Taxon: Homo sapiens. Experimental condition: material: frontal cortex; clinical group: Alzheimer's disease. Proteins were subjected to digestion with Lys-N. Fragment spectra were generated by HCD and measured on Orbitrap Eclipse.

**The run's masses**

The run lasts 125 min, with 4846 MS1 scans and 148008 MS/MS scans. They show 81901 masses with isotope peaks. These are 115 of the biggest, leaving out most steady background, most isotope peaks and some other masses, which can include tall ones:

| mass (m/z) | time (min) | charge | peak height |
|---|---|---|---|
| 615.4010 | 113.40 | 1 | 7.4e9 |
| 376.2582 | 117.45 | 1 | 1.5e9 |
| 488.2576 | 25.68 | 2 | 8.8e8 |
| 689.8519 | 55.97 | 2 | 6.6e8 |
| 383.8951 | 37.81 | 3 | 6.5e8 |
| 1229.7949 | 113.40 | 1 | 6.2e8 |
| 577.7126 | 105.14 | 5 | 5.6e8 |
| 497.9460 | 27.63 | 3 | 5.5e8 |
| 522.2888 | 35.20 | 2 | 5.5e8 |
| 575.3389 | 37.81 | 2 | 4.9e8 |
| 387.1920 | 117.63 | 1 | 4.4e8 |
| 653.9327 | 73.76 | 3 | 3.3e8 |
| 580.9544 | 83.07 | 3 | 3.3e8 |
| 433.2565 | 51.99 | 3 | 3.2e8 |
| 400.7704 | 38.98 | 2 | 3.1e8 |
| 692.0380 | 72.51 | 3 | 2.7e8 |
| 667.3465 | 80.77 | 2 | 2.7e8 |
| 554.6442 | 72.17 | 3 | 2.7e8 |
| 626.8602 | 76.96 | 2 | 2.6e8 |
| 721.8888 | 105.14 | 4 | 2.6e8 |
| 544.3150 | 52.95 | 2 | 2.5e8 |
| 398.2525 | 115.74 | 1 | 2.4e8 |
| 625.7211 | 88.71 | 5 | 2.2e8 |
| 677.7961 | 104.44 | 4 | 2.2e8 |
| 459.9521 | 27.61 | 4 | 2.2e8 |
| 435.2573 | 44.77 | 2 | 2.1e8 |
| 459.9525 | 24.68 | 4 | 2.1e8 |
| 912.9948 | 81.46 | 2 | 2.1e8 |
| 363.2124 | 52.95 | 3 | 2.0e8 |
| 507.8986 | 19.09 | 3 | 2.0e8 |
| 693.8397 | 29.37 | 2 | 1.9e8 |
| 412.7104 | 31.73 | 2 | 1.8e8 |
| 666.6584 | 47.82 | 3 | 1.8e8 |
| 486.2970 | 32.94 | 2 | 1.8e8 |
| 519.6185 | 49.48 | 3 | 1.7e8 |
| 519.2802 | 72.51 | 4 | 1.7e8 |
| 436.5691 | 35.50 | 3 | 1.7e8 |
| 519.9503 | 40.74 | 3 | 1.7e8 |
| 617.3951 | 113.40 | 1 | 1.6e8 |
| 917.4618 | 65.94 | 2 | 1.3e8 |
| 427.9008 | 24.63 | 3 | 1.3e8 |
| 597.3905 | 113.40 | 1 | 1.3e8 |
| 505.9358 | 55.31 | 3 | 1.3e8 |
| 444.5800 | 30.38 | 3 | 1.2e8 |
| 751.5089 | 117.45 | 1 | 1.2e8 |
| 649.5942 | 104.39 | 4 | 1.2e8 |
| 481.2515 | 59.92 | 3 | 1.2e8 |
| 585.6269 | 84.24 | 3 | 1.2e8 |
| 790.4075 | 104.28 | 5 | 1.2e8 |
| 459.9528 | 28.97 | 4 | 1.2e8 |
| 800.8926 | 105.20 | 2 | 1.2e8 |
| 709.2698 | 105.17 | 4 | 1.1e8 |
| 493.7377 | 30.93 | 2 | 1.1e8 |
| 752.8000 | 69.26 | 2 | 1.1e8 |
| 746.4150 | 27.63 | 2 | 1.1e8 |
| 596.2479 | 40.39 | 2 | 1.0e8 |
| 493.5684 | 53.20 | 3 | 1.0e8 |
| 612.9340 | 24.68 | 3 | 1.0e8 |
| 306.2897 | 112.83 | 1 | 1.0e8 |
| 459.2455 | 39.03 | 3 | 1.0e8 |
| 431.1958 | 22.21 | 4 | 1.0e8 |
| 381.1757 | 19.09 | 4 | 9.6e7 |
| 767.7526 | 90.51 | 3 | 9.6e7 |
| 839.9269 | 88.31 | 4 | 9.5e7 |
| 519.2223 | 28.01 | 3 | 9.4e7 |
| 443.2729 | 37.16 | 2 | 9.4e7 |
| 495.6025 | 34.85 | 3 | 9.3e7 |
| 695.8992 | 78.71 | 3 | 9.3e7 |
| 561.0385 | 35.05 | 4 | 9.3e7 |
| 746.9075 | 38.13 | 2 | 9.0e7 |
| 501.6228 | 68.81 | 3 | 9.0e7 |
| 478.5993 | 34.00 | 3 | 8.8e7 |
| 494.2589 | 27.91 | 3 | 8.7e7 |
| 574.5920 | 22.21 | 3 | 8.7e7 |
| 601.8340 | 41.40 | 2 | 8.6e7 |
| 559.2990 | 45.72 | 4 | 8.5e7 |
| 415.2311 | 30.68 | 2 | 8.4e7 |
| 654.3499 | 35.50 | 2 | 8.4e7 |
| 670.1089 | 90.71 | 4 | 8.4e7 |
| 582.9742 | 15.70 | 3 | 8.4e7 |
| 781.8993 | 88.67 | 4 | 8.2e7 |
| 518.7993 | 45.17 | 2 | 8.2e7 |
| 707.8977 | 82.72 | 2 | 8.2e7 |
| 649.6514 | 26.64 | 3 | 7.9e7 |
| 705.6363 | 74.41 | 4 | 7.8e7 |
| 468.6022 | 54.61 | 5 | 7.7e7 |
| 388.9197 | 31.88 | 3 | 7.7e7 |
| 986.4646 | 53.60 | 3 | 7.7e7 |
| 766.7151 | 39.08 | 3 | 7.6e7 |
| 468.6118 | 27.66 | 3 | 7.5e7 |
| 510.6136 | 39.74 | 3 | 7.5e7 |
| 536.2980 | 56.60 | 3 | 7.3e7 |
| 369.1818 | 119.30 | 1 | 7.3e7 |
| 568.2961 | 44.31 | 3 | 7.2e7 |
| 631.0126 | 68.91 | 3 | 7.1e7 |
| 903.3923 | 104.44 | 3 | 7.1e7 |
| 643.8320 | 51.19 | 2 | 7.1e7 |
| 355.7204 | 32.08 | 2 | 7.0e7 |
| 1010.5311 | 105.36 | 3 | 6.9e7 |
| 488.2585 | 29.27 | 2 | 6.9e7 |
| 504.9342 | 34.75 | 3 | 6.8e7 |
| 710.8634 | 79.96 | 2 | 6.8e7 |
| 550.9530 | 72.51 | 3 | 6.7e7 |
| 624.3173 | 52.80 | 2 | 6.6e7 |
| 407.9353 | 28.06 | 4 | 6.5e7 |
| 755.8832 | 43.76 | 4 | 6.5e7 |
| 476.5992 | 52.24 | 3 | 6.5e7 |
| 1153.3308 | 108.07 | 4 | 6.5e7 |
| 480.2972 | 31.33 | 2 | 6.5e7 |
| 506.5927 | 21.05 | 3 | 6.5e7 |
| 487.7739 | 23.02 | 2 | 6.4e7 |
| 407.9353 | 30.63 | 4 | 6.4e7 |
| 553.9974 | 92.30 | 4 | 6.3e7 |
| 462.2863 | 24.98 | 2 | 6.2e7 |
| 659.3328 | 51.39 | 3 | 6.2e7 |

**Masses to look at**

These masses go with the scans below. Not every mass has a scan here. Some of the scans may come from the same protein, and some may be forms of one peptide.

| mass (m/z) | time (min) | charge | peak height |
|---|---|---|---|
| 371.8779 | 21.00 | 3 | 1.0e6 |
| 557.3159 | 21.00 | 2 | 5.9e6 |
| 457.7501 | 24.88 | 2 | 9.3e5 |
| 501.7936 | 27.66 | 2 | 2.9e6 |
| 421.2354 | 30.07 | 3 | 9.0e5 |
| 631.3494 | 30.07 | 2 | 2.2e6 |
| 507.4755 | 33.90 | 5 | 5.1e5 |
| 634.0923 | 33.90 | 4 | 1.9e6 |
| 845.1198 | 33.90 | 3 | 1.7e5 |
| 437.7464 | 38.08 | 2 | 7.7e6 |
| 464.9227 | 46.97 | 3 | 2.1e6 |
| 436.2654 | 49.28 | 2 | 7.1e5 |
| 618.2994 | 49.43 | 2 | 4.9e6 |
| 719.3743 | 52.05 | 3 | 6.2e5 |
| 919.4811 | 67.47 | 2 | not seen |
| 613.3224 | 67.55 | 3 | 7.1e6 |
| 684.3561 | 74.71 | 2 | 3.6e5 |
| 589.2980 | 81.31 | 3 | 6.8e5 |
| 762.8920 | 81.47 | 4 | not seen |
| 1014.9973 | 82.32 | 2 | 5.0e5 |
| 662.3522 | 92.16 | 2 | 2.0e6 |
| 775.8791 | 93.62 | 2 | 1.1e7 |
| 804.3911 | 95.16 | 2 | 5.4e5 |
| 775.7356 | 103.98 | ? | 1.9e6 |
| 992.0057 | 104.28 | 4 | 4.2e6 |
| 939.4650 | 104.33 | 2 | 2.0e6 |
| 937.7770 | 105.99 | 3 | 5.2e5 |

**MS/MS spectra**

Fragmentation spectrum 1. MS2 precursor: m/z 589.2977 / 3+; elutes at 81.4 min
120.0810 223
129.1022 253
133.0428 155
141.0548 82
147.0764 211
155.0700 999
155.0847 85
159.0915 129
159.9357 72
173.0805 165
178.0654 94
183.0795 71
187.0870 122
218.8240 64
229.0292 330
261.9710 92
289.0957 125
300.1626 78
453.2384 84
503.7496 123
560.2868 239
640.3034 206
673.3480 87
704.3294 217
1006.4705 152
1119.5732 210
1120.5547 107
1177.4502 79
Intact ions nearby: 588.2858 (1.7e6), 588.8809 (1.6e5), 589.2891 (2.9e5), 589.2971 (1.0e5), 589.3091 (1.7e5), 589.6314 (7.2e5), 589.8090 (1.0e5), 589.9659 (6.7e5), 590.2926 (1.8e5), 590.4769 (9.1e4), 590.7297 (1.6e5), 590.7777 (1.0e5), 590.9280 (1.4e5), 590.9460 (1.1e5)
Peak assignments:
147.0764,y2 +AG
673.3480,b6
1006.4705,b9 +FDA
503.7496,b9++
1119.5732,b10 +I
560.2868,b10++
640.3034,b11++ +C[+57.0215]
704.3294,b12++ +Q
120.0810,imm F
133.0428,imm C(cam)
Candidate: KSKEEAFDAIC[+57.0215]QLVAG
Estimated confidence: good, 90%
From: Tubulin polymerization-promoting protein family member 3 (TPPP3, Q9BW30)

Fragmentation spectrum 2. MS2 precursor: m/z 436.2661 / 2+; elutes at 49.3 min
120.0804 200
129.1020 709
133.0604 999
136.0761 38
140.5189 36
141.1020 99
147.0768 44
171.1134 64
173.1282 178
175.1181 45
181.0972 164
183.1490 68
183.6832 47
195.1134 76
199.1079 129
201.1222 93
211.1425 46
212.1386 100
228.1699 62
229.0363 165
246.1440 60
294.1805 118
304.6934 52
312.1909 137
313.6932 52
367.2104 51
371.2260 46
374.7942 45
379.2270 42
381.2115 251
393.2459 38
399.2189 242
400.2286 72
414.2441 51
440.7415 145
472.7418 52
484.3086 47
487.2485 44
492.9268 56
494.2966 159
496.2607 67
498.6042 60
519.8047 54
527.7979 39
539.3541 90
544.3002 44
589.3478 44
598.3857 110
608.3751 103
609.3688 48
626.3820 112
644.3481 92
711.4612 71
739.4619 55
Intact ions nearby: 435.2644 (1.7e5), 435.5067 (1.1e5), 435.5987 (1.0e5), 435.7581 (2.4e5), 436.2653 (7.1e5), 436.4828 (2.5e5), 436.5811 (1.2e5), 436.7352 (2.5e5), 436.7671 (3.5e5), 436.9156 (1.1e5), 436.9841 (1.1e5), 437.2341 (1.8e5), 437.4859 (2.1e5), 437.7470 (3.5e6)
Peak assignments:
133.0604,y1 +N
246.1440,y2 +I
228.1699,b2 +KV
539.3541,b5 +PTI
626.3820,b6 +S
313.6932,b6++
739.4619,b7 +I
211.1425,b2-NH3
608.3751,b6-H2O
304.6934,b6-H2O++
598.3857,a6
294.1805,int PTI-H2O
312.1909,int PTI
Candidate: KVPTISIN
Estimated confidence: good, 90%
Competing matches: KVDIVAIN, speculative, 5%
Another sequence also explains some of the peaks.
From: Adenylyl cyclase-associated protein 1 (CAP1, Q01518)

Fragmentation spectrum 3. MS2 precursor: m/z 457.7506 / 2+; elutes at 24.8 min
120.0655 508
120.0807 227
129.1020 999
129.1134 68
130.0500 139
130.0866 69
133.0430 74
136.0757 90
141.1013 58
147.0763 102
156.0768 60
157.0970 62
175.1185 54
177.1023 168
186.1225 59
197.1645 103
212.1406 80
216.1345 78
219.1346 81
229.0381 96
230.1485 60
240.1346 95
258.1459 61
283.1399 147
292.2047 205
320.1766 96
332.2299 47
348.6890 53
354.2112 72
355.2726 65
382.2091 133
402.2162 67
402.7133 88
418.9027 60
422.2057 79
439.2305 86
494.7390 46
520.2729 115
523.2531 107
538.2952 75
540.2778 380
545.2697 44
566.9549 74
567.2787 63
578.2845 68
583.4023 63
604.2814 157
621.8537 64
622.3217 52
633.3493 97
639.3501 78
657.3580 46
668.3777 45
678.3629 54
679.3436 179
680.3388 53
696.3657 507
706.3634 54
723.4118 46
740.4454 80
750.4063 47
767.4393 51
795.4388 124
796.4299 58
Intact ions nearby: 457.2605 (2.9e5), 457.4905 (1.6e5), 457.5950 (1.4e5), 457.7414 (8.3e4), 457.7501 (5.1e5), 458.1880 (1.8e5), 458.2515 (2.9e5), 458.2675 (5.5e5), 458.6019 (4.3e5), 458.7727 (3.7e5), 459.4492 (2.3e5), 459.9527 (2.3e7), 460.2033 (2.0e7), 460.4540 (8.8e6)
Peak assignments:
120.0655,y1 +T
219.1346,y2 +V
657.3580,y7
258.1459,b2 +KE
540.2778,b5 +PAN
639.3501,b6 +V
320.1766,b6++
696.3657,b7 +G
348.6890,b7++
795.4388,b8 +V
240.1346,b2-H2O
523.2531,b5-NH3
622.3217,b6-NH3
678.3629,b7-H2O
679.3436,b7-NH3
230.1485,a2
668.3777,a7
767.4393,a8
283.1399,int PAN
382.2091,int PANV
439.2305,int PANVG
Candidate: KEPANVGVT
Estimated confidence: firm, 99%
From: Tubulin polymerization-promoting protein family member 3 (TPPP3, Q9BW30)

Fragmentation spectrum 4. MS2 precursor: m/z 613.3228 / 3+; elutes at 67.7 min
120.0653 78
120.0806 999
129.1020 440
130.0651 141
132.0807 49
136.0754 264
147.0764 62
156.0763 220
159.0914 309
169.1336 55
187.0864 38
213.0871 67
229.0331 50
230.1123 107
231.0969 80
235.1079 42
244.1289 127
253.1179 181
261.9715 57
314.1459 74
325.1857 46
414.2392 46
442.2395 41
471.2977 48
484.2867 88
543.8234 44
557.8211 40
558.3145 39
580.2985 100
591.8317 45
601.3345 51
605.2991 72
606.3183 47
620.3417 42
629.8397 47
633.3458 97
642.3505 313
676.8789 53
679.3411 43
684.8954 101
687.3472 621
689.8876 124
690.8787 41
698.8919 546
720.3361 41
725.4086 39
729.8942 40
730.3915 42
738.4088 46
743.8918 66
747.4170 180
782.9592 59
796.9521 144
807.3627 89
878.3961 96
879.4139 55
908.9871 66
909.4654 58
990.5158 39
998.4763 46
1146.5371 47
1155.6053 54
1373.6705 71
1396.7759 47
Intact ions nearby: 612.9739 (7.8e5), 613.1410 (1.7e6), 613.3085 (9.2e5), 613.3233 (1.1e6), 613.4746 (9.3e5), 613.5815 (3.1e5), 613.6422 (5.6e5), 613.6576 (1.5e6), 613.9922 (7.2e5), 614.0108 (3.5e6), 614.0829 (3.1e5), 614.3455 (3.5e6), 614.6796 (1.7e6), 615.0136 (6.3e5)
Peak assignments:
253.1179,y2 +FS
580.2985,y5 +DIV
414.2392,b4
629.8397,b13++
1373.6705,b14 +D
687.3472,b14++
743.8918,b15++ +I
235.1079,y2-H2O
120.0806,imm F
Candidate: KVADGKSVTGTDVDIVFS
Estimated confidence: good, 90%
From: Tubulin polymerization-promoting protein family member 3 (TPPP3, Q9BW30)

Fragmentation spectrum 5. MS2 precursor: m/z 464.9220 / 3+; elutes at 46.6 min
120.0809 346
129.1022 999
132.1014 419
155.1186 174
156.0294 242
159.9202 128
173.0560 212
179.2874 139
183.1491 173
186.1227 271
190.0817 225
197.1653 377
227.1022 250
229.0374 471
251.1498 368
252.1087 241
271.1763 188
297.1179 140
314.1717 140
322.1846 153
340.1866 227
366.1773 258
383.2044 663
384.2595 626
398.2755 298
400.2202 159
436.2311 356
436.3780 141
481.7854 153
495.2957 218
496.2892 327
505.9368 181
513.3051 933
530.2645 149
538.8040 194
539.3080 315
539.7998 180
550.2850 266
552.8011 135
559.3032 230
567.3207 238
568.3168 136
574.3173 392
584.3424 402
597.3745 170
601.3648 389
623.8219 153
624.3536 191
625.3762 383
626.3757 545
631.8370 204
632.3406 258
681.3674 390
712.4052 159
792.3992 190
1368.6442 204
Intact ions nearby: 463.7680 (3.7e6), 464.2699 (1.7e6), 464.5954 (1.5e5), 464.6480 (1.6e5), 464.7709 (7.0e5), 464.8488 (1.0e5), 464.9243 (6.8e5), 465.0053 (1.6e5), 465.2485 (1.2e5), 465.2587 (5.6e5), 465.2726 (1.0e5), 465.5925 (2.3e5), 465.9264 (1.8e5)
Peak assignments:
132.1014,y1 +I
383.2044,y3 +HN
496.2892,y4 +L
567.3207,y5 +A
681.3674,y6 +N
271.1763,b3 +KAA
384.2595,b4 +L
513.3051,b5 +E
584.3424,b6 +A
712.4052,b7 +Q
574.3173,b11++
366.1773,y3-NH3
792.3992,y7-NH3
552.8011,y10-H2O++
623.8219,y12-H2O++
495.2957,b5-H2O
314.1717,int ALE
436.2311,int NALH
Candidate: KAALEAQNALHNI
Estimated confidence: firm, 99%
From: CUGBP Elav-like family member 2 (CELF2, O95319)

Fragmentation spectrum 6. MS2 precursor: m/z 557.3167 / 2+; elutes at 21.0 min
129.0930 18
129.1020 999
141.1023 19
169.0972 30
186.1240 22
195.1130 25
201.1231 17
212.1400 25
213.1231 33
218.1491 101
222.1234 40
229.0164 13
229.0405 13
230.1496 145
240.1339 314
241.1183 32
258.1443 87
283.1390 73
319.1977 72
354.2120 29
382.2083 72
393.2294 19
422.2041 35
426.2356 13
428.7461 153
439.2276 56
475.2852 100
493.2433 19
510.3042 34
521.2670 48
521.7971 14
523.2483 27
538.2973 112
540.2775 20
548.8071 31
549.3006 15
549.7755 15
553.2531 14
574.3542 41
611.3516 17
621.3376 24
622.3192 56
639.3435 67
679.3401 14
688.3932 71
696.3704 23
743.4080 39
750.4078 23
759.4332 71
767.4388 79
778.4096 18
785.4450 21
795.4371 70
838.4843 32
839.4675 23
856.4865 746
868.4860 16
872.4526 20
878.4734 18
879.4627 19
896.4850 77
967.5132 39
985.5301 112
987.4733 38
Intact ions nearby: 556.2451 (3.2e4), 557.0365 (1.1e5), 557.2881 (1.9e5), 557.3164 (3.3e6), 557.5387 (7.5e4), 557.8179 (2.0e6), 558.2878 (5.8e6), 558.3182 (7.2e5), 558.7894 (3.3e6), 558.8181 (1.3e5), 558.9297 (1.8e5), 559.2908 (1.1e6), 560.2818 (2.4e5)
Relative to scan 3, this peptide measures about 199.13 Da heavier. Shared peaks include that scan's b2, b5, b6, b7 and b8. Shifted by that mass: that scan's y1 to 319.1977 (y3 here), y7 to 856.4865 (y9 here).
Peak assignments:
218.1491,y2 +KA
319.1977,y3 +T
475.2852,y5 +GV
574.3542,y6 +V
688.3932,y7 +N
759.4332,y8 +A
856.4865,y9 +P
428.7461,y9++
985.5301,y10 +E
258.1443,b2 +KE
426.2356,b4 +PA
540.2775,b5 +N
639.3435,b6 +V
696.3704,b7 +G
795.4371,b8 +V
896.4850,b9 +T
201.1231,y2-NH3
838.4843,y9-H2O
839.4675,y9-NH3
967.5132,y10-H2O
240.1339,b2-H2O
241.1183,b2-NH3
523.2483,b5-NH3
621.3376,b6-H2O
622.3192,b6-NH3
679.3401,b7-NH3
778.4096,b8-NH3
878.4734,b9-H2O
879.4627,b9-NH3
230.1496,a2
611.3516,a6
767.4388,a8
868.4860,a9
548.8071,prec-NH3++
141.1023,int PA-CO
169.0972,int PA
283.1390,int PAN
382.2083,int PANV
439.2276,int PANVG
538.2973,int PANVGV
Candidate: KEPANVGVTKA
Estimated confidence: firm, 99%
From: Tubulin polymerization-promoting protein family member 3 (TPPP3, Q9BW30)

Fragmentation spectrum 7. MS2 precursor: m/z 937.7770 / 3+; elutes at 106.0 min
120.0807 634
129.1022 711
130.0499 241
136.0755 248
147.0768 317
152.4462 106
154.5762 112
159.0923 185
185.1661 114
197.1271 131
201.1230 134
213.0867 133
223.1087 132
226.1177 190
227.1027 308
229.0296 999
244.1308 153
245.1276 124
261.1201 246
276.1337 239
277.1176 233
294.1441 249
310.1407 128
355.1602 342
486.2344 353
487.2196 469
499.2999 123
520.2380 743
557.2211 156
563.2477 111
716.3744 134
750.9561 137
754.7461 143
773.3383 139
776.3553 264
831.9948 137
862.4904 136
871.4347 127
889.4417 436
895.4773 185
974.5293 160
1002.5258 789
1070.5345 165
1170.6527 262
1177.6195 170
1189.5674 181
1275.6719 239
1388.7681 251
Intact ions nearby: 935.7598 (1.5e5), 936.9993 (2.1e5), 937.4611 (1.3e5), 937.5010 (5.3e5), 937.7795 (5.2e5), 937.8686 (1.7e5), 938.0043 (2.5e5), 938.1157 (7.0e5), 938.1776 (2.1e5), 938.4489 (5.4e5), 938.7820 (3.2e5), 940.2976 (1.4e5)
Peak assignments:
294.1441,y2 +QF
520.2380,y4 +PE
563.2477,b5
776.3553,b7 +NV
889.4417,b8 +L
1002.5258,b9 +I
276.1337,y2-H2O
277.1176,y2-NH3
871.4347,b8-H2O
974.5293,a9
355.1602,int PEQ
557.2211,int PTEGGD
120.0807,imm F
Candidate: KSSEMNVLIPTEGGDFNEFPVPEQF
Estimated confidence: good, 90%
From: Adenylyl cyclase-associated protein 1 (CAP1, Q01518)

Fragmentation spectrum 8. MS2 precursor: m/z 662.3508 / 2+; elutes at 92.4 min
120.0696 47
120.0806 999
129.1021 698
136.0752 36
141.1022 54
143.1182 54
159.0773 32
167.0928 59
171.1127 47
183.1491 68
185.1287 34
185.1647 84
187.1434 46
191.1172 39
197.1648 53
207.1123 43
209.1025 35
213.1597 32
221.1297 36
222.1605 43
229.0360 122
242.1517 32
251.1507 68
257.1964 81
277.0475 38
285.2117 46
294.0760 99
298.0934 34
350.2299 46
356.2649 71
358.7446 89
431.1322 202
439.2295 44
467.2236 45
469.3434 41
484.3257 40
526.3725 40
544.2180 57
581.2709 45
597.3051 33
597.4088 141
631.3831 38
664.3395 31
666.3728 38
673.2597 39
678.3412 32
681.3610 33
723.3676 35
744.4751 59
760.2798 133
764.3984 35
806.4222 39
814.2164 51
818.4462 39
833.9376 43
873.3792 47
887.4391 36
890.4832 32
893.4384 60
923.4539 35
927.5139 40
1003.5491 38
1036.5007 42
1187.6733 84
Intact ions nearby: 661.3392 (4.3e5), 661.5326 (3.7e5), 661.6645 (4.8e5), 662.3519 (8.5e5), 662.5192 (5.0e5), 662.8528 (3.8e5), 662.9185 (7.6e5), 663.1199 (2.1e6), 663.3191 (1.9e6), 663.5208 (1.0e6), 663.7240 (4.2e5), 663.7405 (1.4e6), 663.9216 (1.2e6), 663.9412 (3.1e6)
Peak assignments:
257.1964,b2 +KK
356.2649,b3 +V
484.3257,b4 +Q
597.4088,b5 +I
744.4751,b6 +F
120.0806,imm F
Candidate: KKVQIFDLM[+15.9949]DA
Estimated confidence: fair, 65%
From: Serine/threonine-protein kinase Nek7 (NEK7, Q8TDX7), if the peptide is right

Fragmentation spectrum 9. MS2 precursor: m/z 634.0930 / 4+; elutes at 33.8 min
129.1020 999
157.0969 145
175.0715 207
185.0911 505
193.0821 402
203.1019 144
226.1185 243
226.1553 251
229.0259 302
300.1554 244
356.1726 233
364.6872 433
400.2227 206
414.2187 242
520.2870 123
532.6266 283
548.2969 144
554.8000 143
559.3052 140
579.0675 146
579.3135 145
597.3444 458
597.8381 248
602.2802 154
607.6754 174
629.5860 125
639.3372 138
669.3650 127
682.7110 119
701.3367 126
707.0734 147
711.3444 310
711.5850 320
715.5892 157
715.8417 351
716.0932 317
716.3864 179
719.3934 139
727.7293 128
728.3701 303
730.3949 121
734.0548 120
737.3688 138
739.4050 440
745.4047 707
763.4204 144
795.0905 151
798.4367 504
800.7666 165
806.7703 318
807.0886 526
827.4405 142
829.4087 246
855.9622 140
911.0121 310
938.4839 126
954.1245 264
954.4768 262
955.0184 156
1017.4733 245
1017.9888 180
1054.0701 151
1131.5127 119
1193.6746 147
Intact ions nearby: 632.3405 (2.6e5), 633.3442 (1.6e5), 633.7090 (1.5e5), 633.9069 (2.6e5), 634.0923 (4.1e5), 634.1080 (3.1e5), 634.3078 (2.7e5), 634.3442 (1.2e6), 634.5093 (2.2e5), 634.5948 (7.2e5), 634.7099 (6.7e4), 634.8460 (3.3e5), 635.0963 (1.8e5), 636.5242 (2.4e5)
Peak assignments:
203.1019,y2 +SP
300.1554,y3 +P
938.4839,y9
1193.6746,b12
597.3444,b12++
719.3934,b14++ +PF
798.4367,b16++ +SA
532.6266,b16+++
911.0121,b18++ +PK
607.6754,b18+++
682.7110,b20+++ +PQ
716.3864,b21+++ +T
745.4047,b22+++ +S
806.7703,b24+++ +PS
185.0911,y2-H2O
629.5860,prec-H2O++++
Candidate: KAQSGPVRSGPKPFSAPKPQTSPSP
Estimated confidence: good, 90%
From: Adenylyl cyclase-associated protein 1 (CAP1, Q01518)

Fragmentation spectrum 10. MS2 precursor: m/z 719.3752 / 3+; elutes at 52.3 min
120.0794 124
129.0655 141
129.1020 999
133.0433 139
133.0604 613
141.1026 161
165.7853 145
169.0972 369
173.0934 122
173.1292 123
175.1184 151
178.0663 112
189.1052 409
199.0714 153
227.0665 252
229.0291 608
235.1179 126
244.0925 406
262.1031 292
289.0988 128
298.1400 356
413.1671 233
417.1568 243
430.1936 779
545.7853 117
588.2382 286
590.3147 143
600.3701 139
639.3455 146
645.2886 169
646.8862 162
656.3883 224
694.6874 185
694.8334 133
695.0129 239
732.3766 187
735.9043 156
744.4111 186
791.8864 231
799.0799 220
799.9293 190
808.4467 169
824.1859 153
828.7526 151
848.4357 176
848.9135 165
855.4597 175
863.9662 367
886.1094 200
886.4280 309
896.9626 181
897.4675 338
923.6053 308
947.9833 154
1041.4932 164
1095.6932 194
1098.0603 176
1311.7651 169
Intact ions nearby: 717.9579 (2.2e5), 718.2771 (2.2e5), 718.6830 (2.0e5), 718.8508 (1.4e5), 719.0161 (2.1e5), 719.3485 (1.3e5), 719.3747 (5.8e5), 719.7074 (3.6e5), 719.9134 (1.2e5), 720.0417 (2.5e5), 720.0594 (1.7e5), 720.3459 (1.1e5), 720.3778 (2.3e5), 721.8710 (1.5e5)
Peak assignments:
133.0604,y1 +N
262.1031,y2 +E
430.1936,y4 +PA
923.6053,b8
1095.6932,b10 +TA
735.9043,b13++ +SQC[+57.0215]
799.9293,b14++ +Q
863.9662,b15++ +Q
244.0925,y2-H2O
413.1671,y4-NH3
646.8862,b12-H2O++
855.4597,b15-NH3++
298.1400,int PAE
417.1568,int QC[+57.0215]Q
133.0433,imm C(cam)
Candidate: KLERALLVTASQC[+57.0215]QQPAEN
Estimated confidence: good, 90%
From: Adenylyl cyclase-associated protein 1 (CAP1, Q01518)

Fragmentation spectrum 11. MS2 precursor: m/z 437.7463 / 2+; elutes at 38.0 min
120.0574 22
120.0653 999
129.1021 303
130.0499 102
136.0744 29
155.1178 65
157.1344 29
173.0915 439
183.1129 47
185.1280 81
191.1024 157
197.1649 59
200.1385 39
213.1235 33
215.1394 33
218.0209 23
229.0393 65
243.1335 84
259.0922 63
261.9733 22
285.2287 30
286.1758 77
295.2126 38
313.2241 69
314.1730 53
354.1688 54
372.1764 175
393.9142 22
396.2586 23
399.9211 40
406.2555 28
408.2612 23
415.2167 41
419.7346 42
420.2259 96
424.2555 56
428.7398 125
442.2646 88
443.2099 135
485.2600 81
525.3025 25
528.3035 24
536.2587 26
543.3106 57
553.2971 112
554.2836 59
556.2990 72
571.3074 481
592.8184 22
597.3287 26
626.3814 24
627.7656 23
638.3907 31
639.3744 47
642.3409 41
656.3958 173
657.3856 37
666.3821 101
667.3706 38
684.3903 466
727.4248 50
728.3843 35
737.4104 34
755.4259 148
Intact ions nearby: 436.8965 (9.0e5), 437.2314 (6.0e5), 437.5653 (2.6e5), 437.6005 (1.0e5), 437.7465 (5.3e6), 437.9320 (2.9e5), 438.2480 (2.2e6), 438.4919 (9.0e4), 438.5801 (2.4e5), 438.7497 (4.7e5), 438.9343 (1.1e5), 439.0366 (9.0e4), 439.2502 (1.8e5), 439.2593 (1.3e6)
Peak assignments:
120.0653,y1 +T
191.1024,y2 +A
200.1385,b2 +KA
313.2241,b3 +L
442.2646,b4 +E
571.3074,b5 +E
684.3903,b6 +L
755.4259,b7 +A
173.0915,y2-H2O
286.1758,y3-H2O
415.2167,y4-H2O
728.3843,y7-H2O
183.1129,b2-NH3
295.2126,b3-H2O
424.2555,b4-H2O
213.1235,b4-NH3++
553.2971,b5-H2O
554.2836,b5-NH3
666.3821,b6-H2O
667.3706,b6-NH3
737.4104,b7-H2O
285.2287,a3
543.3106,a5
656.3958,a6
428.7398,prec-H2O++
157.1344,int AL-CO
185.1280,int AL
215.1394,int LE-CO
243.1335,int LE
259.0922,int EE
314.1730,int ALE
372.1764,int LEE
443.2099,int ALEE
485.2600,int LEEL
Candidate: KALEELAT
Estimated confidence: firm, 99%
From: Tubulin polymerization-promoting protein family member 3 (TPPP3, Q9BW30)

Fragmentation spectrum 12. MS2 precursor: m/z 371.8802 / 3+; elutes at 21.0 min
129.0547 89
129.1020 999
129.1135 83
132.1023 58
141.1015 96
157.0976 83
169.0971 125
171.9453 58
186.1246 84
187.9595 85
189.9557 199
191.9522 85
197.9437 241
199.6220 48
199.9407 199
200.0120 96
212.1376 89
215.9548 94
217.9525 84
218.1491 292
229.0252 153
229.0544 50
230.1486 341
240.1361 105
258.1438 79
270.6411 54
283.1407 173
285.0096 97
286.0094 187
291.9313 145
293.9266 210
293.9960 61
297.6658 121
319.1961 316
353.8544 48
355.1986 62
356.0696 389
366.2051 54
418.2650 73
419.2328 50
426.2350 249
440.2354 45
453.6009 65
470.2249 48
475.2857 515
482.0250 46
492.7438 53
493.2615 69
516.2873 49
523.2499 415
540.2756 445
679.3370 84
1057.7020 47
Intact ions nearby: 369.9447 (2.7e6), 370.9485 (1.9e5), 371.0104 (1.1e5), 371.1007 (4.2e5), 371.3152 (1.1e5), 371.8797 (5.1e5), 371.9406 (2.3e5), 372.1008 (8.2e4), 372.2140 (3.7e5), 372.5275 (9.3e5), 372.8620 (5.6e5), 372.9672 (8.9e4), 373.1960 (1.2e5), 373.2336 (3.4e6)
Same neutral mass as scan 6, at another charge and at about the same time. Recurring here: that scan's b2, b4, b5, y2, y3 and y5.
Peak assignments:
218.1491,y2 +KA
319.1961,y3 +T
418.2650,y4 +V
475.2857,y5 +G
258.1438,b2 +KE
355.1986,b3 +P
426.2350,b4 +A
540.2756,b5 +N
270.6411,b5++
240.1361,b2-H2O
169.0971,b3-H2O++
523.2499,b5-NH3
679.3370,b7-NH3
440.2354,b9-NH3++
230.1486,a2
366.2051,prec-NH3+++
129.1020,int VG-CO
157.0976,int VG
283.1407,int PAN
Candidate: KEPANVGVTKA
Estimated confidence: firm, 99%
From: Tubulin polymerization-promoting protein family member 3 (TPPP3, Q9BW30)

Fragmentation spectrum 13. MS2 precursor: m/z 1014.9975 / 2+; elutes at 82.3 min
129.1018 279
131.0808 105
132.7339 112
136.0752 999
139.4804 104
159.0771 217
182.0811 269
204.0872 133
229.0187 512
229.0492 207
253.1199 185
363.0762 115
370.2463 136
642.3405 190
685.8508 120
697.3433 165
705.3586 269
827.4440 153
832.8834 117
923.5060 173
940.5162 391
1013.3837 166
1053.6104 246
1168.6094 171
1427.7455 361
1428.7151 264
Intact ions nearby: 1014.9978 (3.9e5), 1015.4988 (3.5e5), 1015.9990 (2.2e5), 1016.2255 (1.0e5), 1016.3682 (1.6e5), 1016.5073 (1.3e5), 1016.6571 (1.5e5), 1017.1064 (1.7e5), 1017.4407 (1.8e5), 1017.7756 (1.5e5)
Peak assignments:
182.0811,y1 +Y
253.1199,y2 +A
370.2463,b4
827.4440,b8
940.5162,b9 +I
1053.6104,b10 +L
1168.6094,b11 +D
642.3405,b12++ +D
685.8508,b13++ +S
923.5060,b9-NH3
705.3586,b14-H2O++
131.0808,int SA-CO
159.0771,int SA
136.0752,imm Y
Candidate: KGIAGRQ[+0.9840]DILDDSGYVSAY
Estimated confidence: fair, 65%
Competing matches: KGIAGR[+0.9840]QDILDDSGYVSAY, speculative, 25%
Localization is not certain.
From: Tubulin polymerization-promoting protein family member 3 (TPPP3, Q9BW30)

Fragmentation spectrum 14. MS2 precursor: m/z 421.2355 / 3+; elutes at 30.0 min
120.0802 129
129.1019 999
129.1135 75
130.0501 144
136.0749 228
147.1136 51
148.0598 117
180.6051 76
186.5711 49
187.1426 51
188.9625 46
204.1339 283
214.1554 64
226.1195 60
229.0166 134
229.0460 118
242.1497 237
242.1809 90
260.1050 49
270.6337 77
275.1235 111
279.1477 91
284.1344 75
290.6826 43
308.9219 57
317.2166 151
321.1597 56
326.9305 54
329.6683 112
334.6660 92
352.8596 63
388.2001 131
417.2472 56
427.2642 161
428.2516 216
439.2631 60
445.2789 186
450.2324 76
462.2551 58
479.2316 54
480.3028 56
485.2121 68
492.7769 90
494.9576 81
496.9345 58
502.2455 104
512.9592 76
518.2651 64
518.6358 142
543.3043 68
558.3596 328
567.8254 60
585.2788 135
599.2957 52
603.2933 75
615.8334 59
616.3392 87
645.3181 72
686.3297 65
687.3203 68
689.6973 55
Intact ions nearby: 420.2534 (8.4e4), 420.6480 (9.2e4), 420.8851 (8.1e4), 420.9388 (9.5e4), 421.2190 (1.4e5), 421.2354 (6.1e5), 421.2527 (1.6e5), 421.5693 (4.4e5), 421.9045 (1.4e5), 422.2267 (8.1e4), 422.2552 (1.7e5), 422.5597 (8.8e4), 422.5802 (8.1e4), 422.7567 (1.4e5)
Peak assignments:
204.1339,y2 +KG
317.2166,y3 +I
445.2789,y4 +Q
558.3596,y5 +L
388.2001,b3 +KC[+57.0215]V
502.2455,b4 +N
603.2933,b5 +T
427.2642,y4-H2O
428.2516,y4-NH3
485.2121,b4-NH3
585.2788,b5-H2O
686.3297,b6-H2O
687.3203,b6-NH3
Candidate: KC[+57.0215]VNTTLQIKG
Estimated confidence: firm, 99%
From: Adenylyl cyclase-associated protein 1 (CAP1, Q01518)

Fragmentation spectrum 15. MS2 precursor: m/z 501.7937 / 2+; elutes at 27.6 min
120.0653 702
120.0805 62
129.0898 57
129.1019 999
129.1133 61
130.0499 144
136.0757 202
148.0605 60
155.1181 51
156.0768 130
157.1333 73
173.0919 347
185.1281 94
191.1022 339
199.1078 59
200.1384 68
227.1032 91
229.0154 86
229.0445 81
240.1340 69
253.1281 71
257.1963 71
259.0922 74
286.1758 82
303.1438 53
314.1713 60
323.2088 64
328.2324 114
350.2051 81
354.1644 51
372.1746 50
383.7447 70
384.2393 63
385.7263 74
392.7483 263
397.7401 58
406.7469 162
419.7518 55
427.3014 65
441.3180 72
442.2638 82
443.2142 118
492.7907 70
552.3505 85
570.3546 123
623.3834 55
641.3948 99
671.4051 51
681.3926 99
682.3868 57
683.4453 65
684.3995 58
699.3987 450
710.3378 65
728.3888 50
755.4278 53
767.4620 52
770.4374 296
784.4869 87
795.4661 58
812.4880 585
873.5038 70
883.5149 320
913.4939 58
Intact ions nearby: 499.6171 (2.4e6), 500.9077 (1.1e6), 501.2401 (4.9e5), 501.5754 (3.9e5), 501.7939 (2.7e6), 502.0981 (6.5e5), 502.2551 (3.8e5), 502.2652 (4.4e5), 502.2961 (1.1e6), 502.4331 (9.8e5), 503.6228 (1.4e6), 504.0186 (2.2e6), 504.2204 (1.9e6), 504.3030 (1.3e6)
Relative to scan 11, this peptide measures about 128.09 Da heavier. Recurring here: that scan's y1 and y2. Moved by the same mass: that scan's b2 to 328.2324 (b3 here), b3 to 441.3180 (b4 here), b4 to 570.3546 (b5 here), b5 to 699.3987 (b6 here), b6 to 812.4880 (b7 here).
Peak assignments:
120.0653,y1 +T
191.1022,y2 +A
257.1963,b2 +KK
328.2324,b3 +A
441.3180,b4 +L
570.3546,b5 +E
699.3987,b6 +E
350.2051,b6++
812.4880,b7 +L
406.7469,b7++
883.5149,b8 +A
442.2638,b8++
173.0919,y2-H2O
286.1758,y3-H2O
728.3888,y7-H2O
552.3505,b5-H2O
681.3926,b6-H2O
795.4661,b7-NH3
397.7401,b7-H2O++
671.4051,a6
784.4869,a7
492.7907,prec-H2O++
157.1333,int AL-CO
185.1281,int AL
200.1384,int KA
259.0922,int EE
314.1713,int ALE
354.1644,int LEE-H2O
372.1746,int LEE
443.2142,int ALEE
Candidate: KKALEELAT
Estimated confidence: firm, 99%
From: Tubulin polymerization-promoting protein family member 3 (TPPP3, Q9BW30)

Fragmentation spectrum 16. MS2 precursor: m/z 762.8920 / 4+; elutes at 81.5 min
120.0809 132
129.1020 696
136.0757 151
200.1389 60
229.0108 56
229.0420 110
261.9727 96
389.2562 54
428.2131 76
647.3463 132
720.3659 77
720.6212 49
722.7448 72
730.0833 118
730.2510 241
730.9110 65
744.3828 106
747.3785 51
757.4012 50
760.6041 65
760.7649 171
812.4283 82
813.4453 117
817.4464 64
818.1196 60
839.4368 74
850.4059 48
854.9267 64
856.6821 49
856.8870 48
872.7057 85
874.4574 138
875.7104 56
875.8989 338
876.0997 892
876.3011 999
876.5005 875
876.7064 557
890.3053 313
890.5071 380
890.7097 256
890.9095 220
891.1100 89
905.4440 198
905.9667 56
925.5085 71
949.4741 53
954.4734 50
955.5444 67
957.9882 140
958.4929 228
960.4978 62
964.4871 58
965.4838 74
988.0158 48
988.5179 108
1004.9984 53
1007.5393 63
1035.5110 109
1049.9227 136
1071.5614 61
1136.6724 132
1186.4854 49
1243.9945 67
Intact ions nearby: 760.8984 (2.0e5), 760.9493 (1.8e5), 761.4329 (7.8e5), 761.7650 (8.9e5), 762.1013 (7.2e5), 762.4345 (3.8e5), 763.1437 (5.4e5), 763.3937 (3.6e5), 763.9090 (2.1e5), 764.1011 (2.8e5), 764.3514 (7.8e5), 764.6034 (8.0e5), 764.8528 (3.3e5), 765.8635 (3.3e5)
Peak assignments:
428.2131,y4
812.4283,y14++
957.9882,y16++ +YQ
1007.5393,y17++ +V
1071.5614,y19++ +GA
647.3463,b5
744.3828,b6 +P
964.4871,b8 +YG
1035.5110,b9 +A
874.4574,b22+++
747.3785,y13-NH3++
949.4741,y16-NH3++
120.0809,imm F
136.0757,imm Y
958.4929,y16++ 13C
Candidate: KELFEPYGAVYQINVLRDRSQNPPQS
Estimated confidence: good, 90%
From: CUGBP Elav-like family member 2 (CELF2, O95319)

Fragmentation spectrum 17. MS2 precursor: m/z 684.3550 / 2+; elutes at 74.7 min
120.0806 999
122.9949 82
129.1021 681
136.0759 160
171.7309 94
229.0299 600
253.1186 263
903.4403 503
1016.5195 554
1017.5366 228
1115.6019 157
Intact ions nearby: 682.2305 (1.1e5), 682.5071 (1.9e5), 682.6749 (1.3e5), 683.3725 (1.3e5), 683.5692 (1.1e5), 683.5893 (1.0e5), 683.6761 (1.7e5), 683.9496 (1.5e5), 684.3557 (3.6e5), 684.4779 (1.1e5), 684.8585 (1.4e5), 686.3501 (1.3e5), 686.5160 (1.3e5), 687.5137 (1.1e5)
Peak assignments:
253.1186,y2 +FS
903.4403,b9
1016.5195,b10 +I
1115.6019,b11 +V
120.0806,imm F
Candidate: KSVTGTDVDIVFS
Estimated confidence: good, 90%
From: Tubulin polymerization-promoting protein family member 3 (TPPP3, Q9BW30)

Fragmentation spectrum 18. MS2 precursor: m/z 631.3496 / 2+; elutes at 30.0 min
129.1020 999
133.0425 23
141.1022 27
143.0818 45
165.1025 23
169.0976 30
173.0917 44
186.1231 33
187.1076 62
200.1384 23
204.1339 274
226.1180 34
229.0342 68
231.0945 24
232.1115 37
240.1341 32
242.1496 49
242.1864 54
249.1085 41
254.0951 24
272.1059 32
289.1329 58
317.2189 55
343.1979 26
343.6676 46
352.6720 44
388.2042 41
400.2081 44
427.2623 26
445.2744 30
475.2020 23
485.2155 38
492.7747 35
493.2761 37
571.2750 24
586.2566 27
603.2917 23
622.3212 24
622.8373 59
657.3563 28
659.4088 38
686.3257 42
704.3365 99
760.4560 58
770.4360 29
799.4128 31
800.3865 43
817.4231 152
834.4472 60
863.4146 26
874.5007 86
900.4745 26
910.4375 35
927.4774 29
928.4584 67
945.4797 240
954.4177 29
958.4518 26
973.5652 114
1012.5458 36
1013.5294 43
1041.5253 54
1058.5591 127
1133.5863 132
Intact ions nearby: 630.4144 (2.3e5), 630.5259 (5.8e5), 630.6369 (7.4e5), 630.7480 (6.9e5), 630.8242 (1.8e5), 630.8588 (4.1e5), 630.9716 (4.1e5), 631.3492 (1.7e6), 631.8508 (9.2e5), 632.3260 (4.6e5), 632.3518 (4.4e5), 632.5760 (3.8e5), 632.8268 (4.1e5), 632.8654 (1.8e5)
The same neutral mass as scan 14, in a different charge state and at about the same time. Shared peaks include scan 14's b3, b5, y2, y3 and y4.
Peak assignments:
204.1339,y2 +KG
317.2189,y3 +I
445.2744,y4 +Q
659.4088,y6 +TL
760.4560,y7 +T
874.5007,y8 +N
973.5652,y9 +V
1133.5863,y10 +C[+57.0215]
289.1329,b2 +KC[+57.0215]
388.2042,b3 +V
603.2917,b5 +NT
704.3365,b6 +T
352.6720,b6++
817.4231,b7 +L
945.4797,b8 +Q
1058.5591,b9 +I
186.1231,y2-H2O
187.1076,y2-NH3
427.2623,y4-H2O
272.1059,b2-NH3
485.2155,b4-NH3
586.2566,b5-NH3
686.3257,b6-H2O
343.6676,b6-H2O++
799.4128,b7-H2O
800.3865,b7-NH3
400.2081,b7-H2O++
927.4774,b8-H2O
928.4584,b8-NH3
1041.5253,b9-NH3
622.8373,prec-NH3++
242.1496,int LQ
242.1864,int IK
343.1979,int TLQ
133.0425,imm C(cam)
Candidate: KC[+57.0215]VNTTLQIKG
Estimated confidence: firm, 99%
From: Adenylyl cyclase-associated protein 1 (CAP1, Q01518)

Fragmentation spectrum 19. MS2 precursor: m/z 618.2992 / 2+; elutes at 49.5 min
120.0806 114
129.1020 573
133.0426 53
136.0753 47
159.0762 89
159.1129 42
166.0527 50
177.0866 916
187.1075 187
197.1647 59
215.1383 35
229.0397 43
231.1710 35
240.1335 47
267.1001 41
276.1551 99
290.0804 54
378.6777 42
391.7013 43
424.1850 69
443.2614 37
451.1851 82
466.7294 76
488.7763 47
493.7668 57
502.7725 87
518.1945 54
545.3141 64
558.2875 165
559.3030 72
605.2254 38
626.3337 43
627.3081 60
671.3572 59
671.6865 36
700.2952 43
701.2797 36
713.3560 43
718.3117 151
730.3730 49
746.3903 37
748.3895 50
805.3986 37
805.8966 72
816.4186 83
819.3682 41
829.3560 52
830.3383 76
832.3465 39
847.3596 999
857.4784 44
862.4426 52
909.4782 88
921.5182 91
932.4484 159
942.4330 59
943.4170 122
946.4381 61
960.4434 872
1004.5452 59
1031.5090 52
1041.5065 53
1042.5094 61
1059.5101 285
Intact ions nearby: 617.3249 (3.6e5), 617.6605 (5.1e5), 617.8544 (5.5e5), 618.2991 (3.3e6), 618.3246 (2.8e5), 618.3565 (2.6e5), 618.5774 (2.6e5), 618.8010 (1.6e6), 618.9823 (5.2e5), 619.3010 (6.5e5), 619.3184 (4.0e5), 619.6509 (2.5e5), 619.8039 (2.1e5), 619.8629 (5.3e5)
Peak assignments:
177.0866,y2 +SA
276.1551,y3 +V
443.2614,b4
558.2875,b5 +D
718.3117,b6 +C[+57.0215]
847.3596,b7 +E
424.1850,b7++
960.4434,b8 +I
1059.5101,b9 +V
159.0762,y2-H2O
829.3560,b7-H2O
830.3383,b7-NH3
942.4330,b8-H2O
943.4170,b8-NH3
1041.5065,b9-H2O
819.3682,a7
932.4484,a8
159.1129,int VS-CO
187.1075,int VS
290.0804,int C[+57.0215]E
518.1945,int LDC[+57.0215]E
133.0426,imm C(cam)
1042.5094,b9-H2O 13C
Candidate: KNSLDC[+57.0215]EIVSA
Estimated confidence: firm, 99%
From: Adenylyl cyclase-associated protein 1 (CAP1, Q01518)

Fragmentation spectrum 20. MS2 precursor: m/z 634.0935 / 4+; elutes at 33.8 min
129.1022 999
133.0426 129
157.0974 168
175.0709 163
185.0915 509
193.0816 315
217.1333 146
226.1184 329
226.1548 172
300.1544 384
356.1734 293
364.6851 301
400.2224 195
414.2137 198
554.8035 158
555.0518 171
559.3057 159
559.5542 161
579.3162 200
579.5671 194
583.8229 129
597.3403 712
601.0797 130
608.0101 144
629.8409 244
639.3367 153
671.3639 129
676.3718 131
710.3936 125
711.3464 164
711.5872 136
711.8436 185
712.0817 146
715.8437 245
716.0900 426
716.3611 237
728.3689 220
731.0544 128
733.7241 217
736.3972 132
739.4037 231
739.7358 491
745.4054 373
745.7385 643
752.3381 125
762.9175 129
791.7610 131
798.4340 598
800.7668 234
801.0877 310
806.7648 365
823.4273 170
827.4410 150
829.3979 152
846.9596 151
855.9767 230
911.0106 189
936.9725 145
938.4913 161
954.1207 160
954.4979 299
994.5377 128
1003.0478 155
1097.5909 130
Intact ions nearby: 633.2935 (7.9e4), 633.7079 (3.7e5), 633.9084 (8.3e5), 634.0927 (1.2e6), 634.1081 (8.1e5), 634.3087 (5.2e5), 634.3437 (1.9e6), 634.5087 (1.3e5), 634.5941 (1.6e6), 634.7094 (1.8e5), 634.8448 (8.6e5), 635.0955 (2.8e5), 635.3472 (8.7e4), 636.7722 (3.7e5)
Same precursor as scan 9 and at about the same time. Shared peaks include that scan's b12++, b16++, b18++, b22+++, b24+++, y3 and y9.
Peak assignments:
300.1544,y3 +PSP
938.4913,y9
597.3403,b12++
762.9175,b15++ +PFS
798.4340,b16++ +A
846.9596,b17++ +P
911.0106,b18++ +K
745.4054,b22+++
806.7648,b24+++ +PS
185.0915,y2-H2O
823.4273,y8-H2O
710.3936,b14-H2O++
629.8409,prec-NH3++++
745.7385,b22+++ 13C
Candidate: KAQSGPVRSGPKPFSAPKPQTSPSP
Estimated confidence: good, 90%
From: Adenylyl cyclase-associated protein 1 (CAP1, Q01518)

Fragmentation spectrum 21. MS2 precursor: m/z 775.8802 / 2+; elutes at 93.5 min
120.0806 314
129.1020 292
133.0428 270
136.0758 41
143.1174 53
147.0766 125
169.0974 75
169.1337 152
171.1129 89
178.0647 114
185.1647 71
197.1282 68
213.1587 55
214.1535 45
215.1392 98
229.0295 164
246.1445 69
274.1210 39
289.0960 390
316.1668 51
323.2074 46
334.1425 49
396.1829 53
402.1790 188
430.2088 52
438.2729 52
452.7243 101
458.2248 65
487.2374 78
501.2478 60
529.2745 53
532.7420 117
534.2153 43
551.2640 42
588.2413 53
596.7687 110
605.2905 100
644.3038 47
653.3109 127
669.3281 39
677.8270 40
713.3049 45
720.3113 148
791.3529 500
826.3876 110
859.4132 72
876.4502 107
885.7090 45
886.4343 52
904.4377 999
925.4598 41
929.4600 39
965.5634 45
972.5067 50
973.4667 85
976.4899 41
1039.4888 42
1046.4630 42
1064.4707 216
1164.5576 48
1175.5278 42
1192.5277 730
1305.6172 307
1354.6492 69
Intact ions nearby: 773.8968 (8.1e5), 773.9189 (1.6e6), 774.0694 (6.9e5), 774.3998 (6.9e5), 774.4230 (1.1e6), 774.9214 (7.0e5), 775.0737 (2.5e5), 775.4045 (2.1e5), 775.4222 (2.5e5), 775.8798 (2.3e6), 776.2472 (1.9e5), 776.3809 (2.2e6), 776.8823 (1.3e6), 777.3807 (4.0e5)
Against scan 1, this peptide measures about 215.13 Da lighter. The peaks in common include scan 1's y2. Shifted by that mass, divided by the ion's charge: scan 1's b6 to 458.2248 (b4 here), b9 to 791.3529 (b7 here), b9++ to 396.1829 (b7++ here), b10 to 904.4377 (b8 here), b10++ to 452.7243 (b8++ here).
Peak assignments:
147.0766,y2 +AG
246.1445,y3 +V
1164.5576,y11
458.2248,b4
605.2905,b5 +F
720.3113,b6 +D
791.3529,b7 +A
396.1829,b7++
904.4377,b8 +I
452.7243,b8++
1064.4707,b9 +C[+57.0215]
532.7420,b9++
1192.5277,b10 +Q
596.7687,b10++
1305.6172,b11 +L
653.3109,b11++
886.4343,b8-H2O
1046.4630,b9-H2O
644.3038,b11-H2O++
876.4502,a8
143.1174,int VA-CO
171.1129,int VA
185.1647,int LV-CO
213.1587,int LV
274.1210,int IC[+57.0215]
289.0960,int C[+57.0215]Q
334.1425,int AFD
402.1790,int IC[+57.0215]Q
501.2478,int C[+57.0215]QLV
120.0806,imm F
133.0428,imm C(cam)
Candidate: KEEAFDAIC[+57.0215]QLVAG
Estimated confidence: firm, 99%
From: Tubulin polymerization-promoting protein family member 3 (TPPP3, Q9BW30)

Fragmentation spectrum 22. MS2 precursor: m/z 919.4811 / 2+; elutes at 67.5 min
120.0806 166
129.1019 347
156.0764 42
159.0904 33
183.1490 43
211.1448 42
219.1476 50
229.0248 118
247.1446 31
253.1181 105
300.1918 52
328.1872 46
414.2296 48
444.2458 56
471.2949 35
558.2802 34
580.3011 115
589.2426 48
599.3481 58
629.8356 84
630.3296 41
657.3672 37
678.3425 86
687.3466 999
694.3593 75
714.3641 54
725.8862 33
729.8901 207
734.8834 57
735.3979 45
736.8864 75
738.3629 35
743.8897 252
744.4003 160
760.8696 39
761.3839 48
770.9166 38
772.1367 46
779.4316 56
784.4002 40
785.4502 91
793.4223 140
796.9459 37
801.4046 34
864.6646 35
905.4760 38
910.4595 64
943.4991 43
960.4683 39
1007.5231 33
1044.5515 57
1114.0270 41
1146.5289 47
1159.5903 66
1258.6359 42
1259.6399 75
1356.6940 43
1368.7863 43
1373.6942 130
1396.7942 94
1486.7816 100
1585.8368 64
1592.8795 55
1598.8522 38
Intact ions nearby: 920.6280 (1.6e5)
The same neutral mass as scan 4, at another charge and at about the same time. The peaks in common include scan 4's b4, b13++, b14, b14++, b15++, y2 and y5.
Peak assignments:
253.1181,y2 +FS
580.3011,y5 +DIV
414.2296,b4
599.3481,b6 +GK
785.4502,b8 +SV
1044.5515,b11 +TGT
1159.5903,b12 +D
629.8356,b13++ +V
1373.6942,b14 +D
687.3466,b14++
1486.7816,b15 +I
743.8897,b15++
1585.8368,b16 +V
793.4223,b16++
761.3839,y15-H2O++
211.1448,b2-NH3
678.3425,b14-H2O++
734.8834,b15-H2O++
910.4595,prec-H2O++
219.1476,int VF-CO
247.1446,int VF
328.1872,int VDI
120.0806,imm F
Candidate: KVADGKSVTGTDVDIVFS
Estimated confidence: firm, 99%
From: Tubulin polymerization-promoting protein family member 3 (TPPP3, Q9BW30)

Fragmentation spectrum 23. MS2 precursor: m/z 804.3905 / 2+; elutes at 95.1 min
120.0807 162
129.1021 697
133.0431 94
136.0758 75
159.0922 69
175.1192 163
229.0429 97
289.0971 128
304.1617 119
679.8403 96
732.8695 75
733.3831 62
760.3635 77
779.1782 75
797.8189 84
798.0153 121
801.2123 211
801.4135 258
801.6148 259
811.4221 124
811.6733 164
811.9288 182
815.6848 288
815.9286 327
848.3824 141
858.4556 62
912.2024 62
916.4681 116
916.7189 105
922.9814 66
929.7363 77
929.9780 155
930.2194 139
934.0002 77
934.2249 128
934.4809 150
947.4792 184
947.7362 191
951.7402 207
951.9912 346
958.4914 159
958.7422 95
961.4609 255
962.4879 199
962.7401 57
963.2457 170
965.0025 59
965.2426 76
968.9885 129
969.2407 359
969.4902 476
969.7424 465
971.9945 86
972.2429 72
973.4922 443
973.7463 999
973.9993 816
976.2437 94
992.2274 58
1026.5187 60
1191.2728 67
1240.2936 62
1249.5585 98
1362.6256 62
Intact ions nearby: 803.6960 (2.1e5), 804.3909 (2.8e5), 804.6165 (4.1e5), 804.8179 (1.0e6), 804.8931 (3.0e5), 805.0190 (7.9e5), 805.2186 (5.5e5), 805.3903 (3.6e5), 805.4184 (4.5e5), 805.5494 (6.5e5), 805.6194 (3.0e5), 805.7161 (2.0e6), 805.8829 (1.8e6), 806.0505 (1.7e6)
Peak assignments:
848.3824,b7
961.4609,b8 +I
1249.5585,b10 +C[+57.0215]Q
1362.6256,b11 +L
120.0807,imm F
133.0431,imm C(cam)
Candidate: KE[+57.0215]EAFDAIC[+57.0215]QLVAG
Estimated confidence: speculative, 15%
Competing matches: KEE[+57.0215]AFDAIC[+57.0215]QLVAG, speculative, 15%; KEEAFD[+57.0215]AIC[+57.0215]QLVAG, speculative, 10%
Localization is not certain.
From: Tubulin polymerization-promoting protein family member 3 (TPPP3, Q9BW30), if the peptide is right

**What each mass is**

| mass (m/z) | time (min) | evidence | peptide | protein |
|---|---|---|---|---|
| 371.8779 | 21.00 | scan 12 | KEPANVGVTKA | TPPP3 |
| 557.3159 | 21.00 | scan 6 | KEPANVGVTKA | TPPP3 |
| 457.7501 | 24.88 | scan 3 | KEPANVGVT | TPPP3 |
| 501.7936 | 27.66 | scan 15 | KKALEELAT | TPPP3 |
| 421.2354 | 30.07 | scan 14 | KC[+57.0215]VNTTLQIKG | CAP1 |
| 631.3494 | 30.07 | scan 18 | KC[+57.0215]VNTTLQIKG | CAP1 |
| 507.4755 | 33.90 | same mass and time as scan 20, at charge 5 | KAQSGPVRSGPKPFSAPKPQTSPSP | CAP1 |
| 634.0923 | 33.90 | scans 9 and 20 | KAQSGPVRSGPKPFSAPKPQTSPSP | CAP1 |
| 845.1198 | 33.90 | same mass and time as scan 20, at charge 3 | KAQSGPVRSGPKPFSAPKPQTSPSP | CAP1 |
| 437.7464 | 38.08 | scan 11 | KALEELAT | TPPP3 |
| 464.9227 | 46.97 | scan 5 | KAALEAQNALHNI | CELF2 |
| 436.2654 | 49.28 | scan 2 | KVPTISIN | CAP1 |
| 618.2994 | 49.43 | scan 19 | KNSLDC[+57.0215]EIVSA | CAP1 |
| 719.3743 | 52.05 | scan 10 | KLERALLVTASQC[+57.0215]QQPAEN | CAP1 |
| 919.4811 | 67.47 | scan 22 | KVADGKSVTGTDVDIVFS | TPPP3 |
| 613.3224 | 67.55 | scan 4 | KVADGKSVTGTDVDIVFS | TPPP3 |
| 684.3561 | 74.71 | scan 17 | KSVTGTDVDIVFS | TPPP3 |
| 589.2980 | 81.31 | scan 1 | KSKEEAFDAIC[+57.0215]QLVAG | TPPP3 |
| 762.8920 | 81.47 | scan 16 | KELFEPYGAVYQINVLRDRSQNPPQS | CELF2 |
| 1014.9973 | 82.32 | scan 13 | KGIAGRQ[+0.9840]DILDDSGYVSAY (site uncertain) | TPPP3 |
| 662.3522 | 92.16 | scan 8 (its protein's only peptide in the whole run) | KKVQIFDLM[+15.9949]DA (uncertain) | NEK7, if the peptide is right (rests on one peptide) |
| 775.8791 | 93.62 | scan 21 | KEEAFDAIC[+57.0215]QLVAG | TPPP3 |
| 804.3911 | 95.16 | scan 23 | KE[+57.0215]EAFDAIC[+57.0215]QLVAG (only a guess) | TPPP3, if the peptide is right |
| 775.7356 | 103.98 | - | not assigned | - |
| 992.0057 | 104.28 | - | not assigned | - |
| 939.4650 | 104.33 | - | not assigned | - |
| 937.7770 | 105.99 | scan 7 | KSSEMNVLIPTEGGDFNEFPVPEQF | CAP1 |

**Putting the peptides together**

- Scans 1, 3, 4, 6, 11, 12, 13, 15, 17, 21 and 22: 9 peptides of Tubulin polymerization-promoting protein family member 3 (TPPP3, Q9BW30). These scans cover residues 43-60, 76-84, 90-116 and 146-164 of its 176 residues. Scan 23 may belong here too.
- Scans 2, 7, 9, 10, 14, 18, 19 and 20: 6 peptides of Adenylyl cyclase-associated protein 1 (CAP1, Q01518). These scans cover residues 81-99, 287-311, 355-365, 404-411 and 422-457 of its 475 residues.
- Scans 5 and 16: 2 peptides of CUGBP Elav-like family member 2 (CELF2, O95319). These scans cover residues 57-82 and 94-106 of its 508 residues.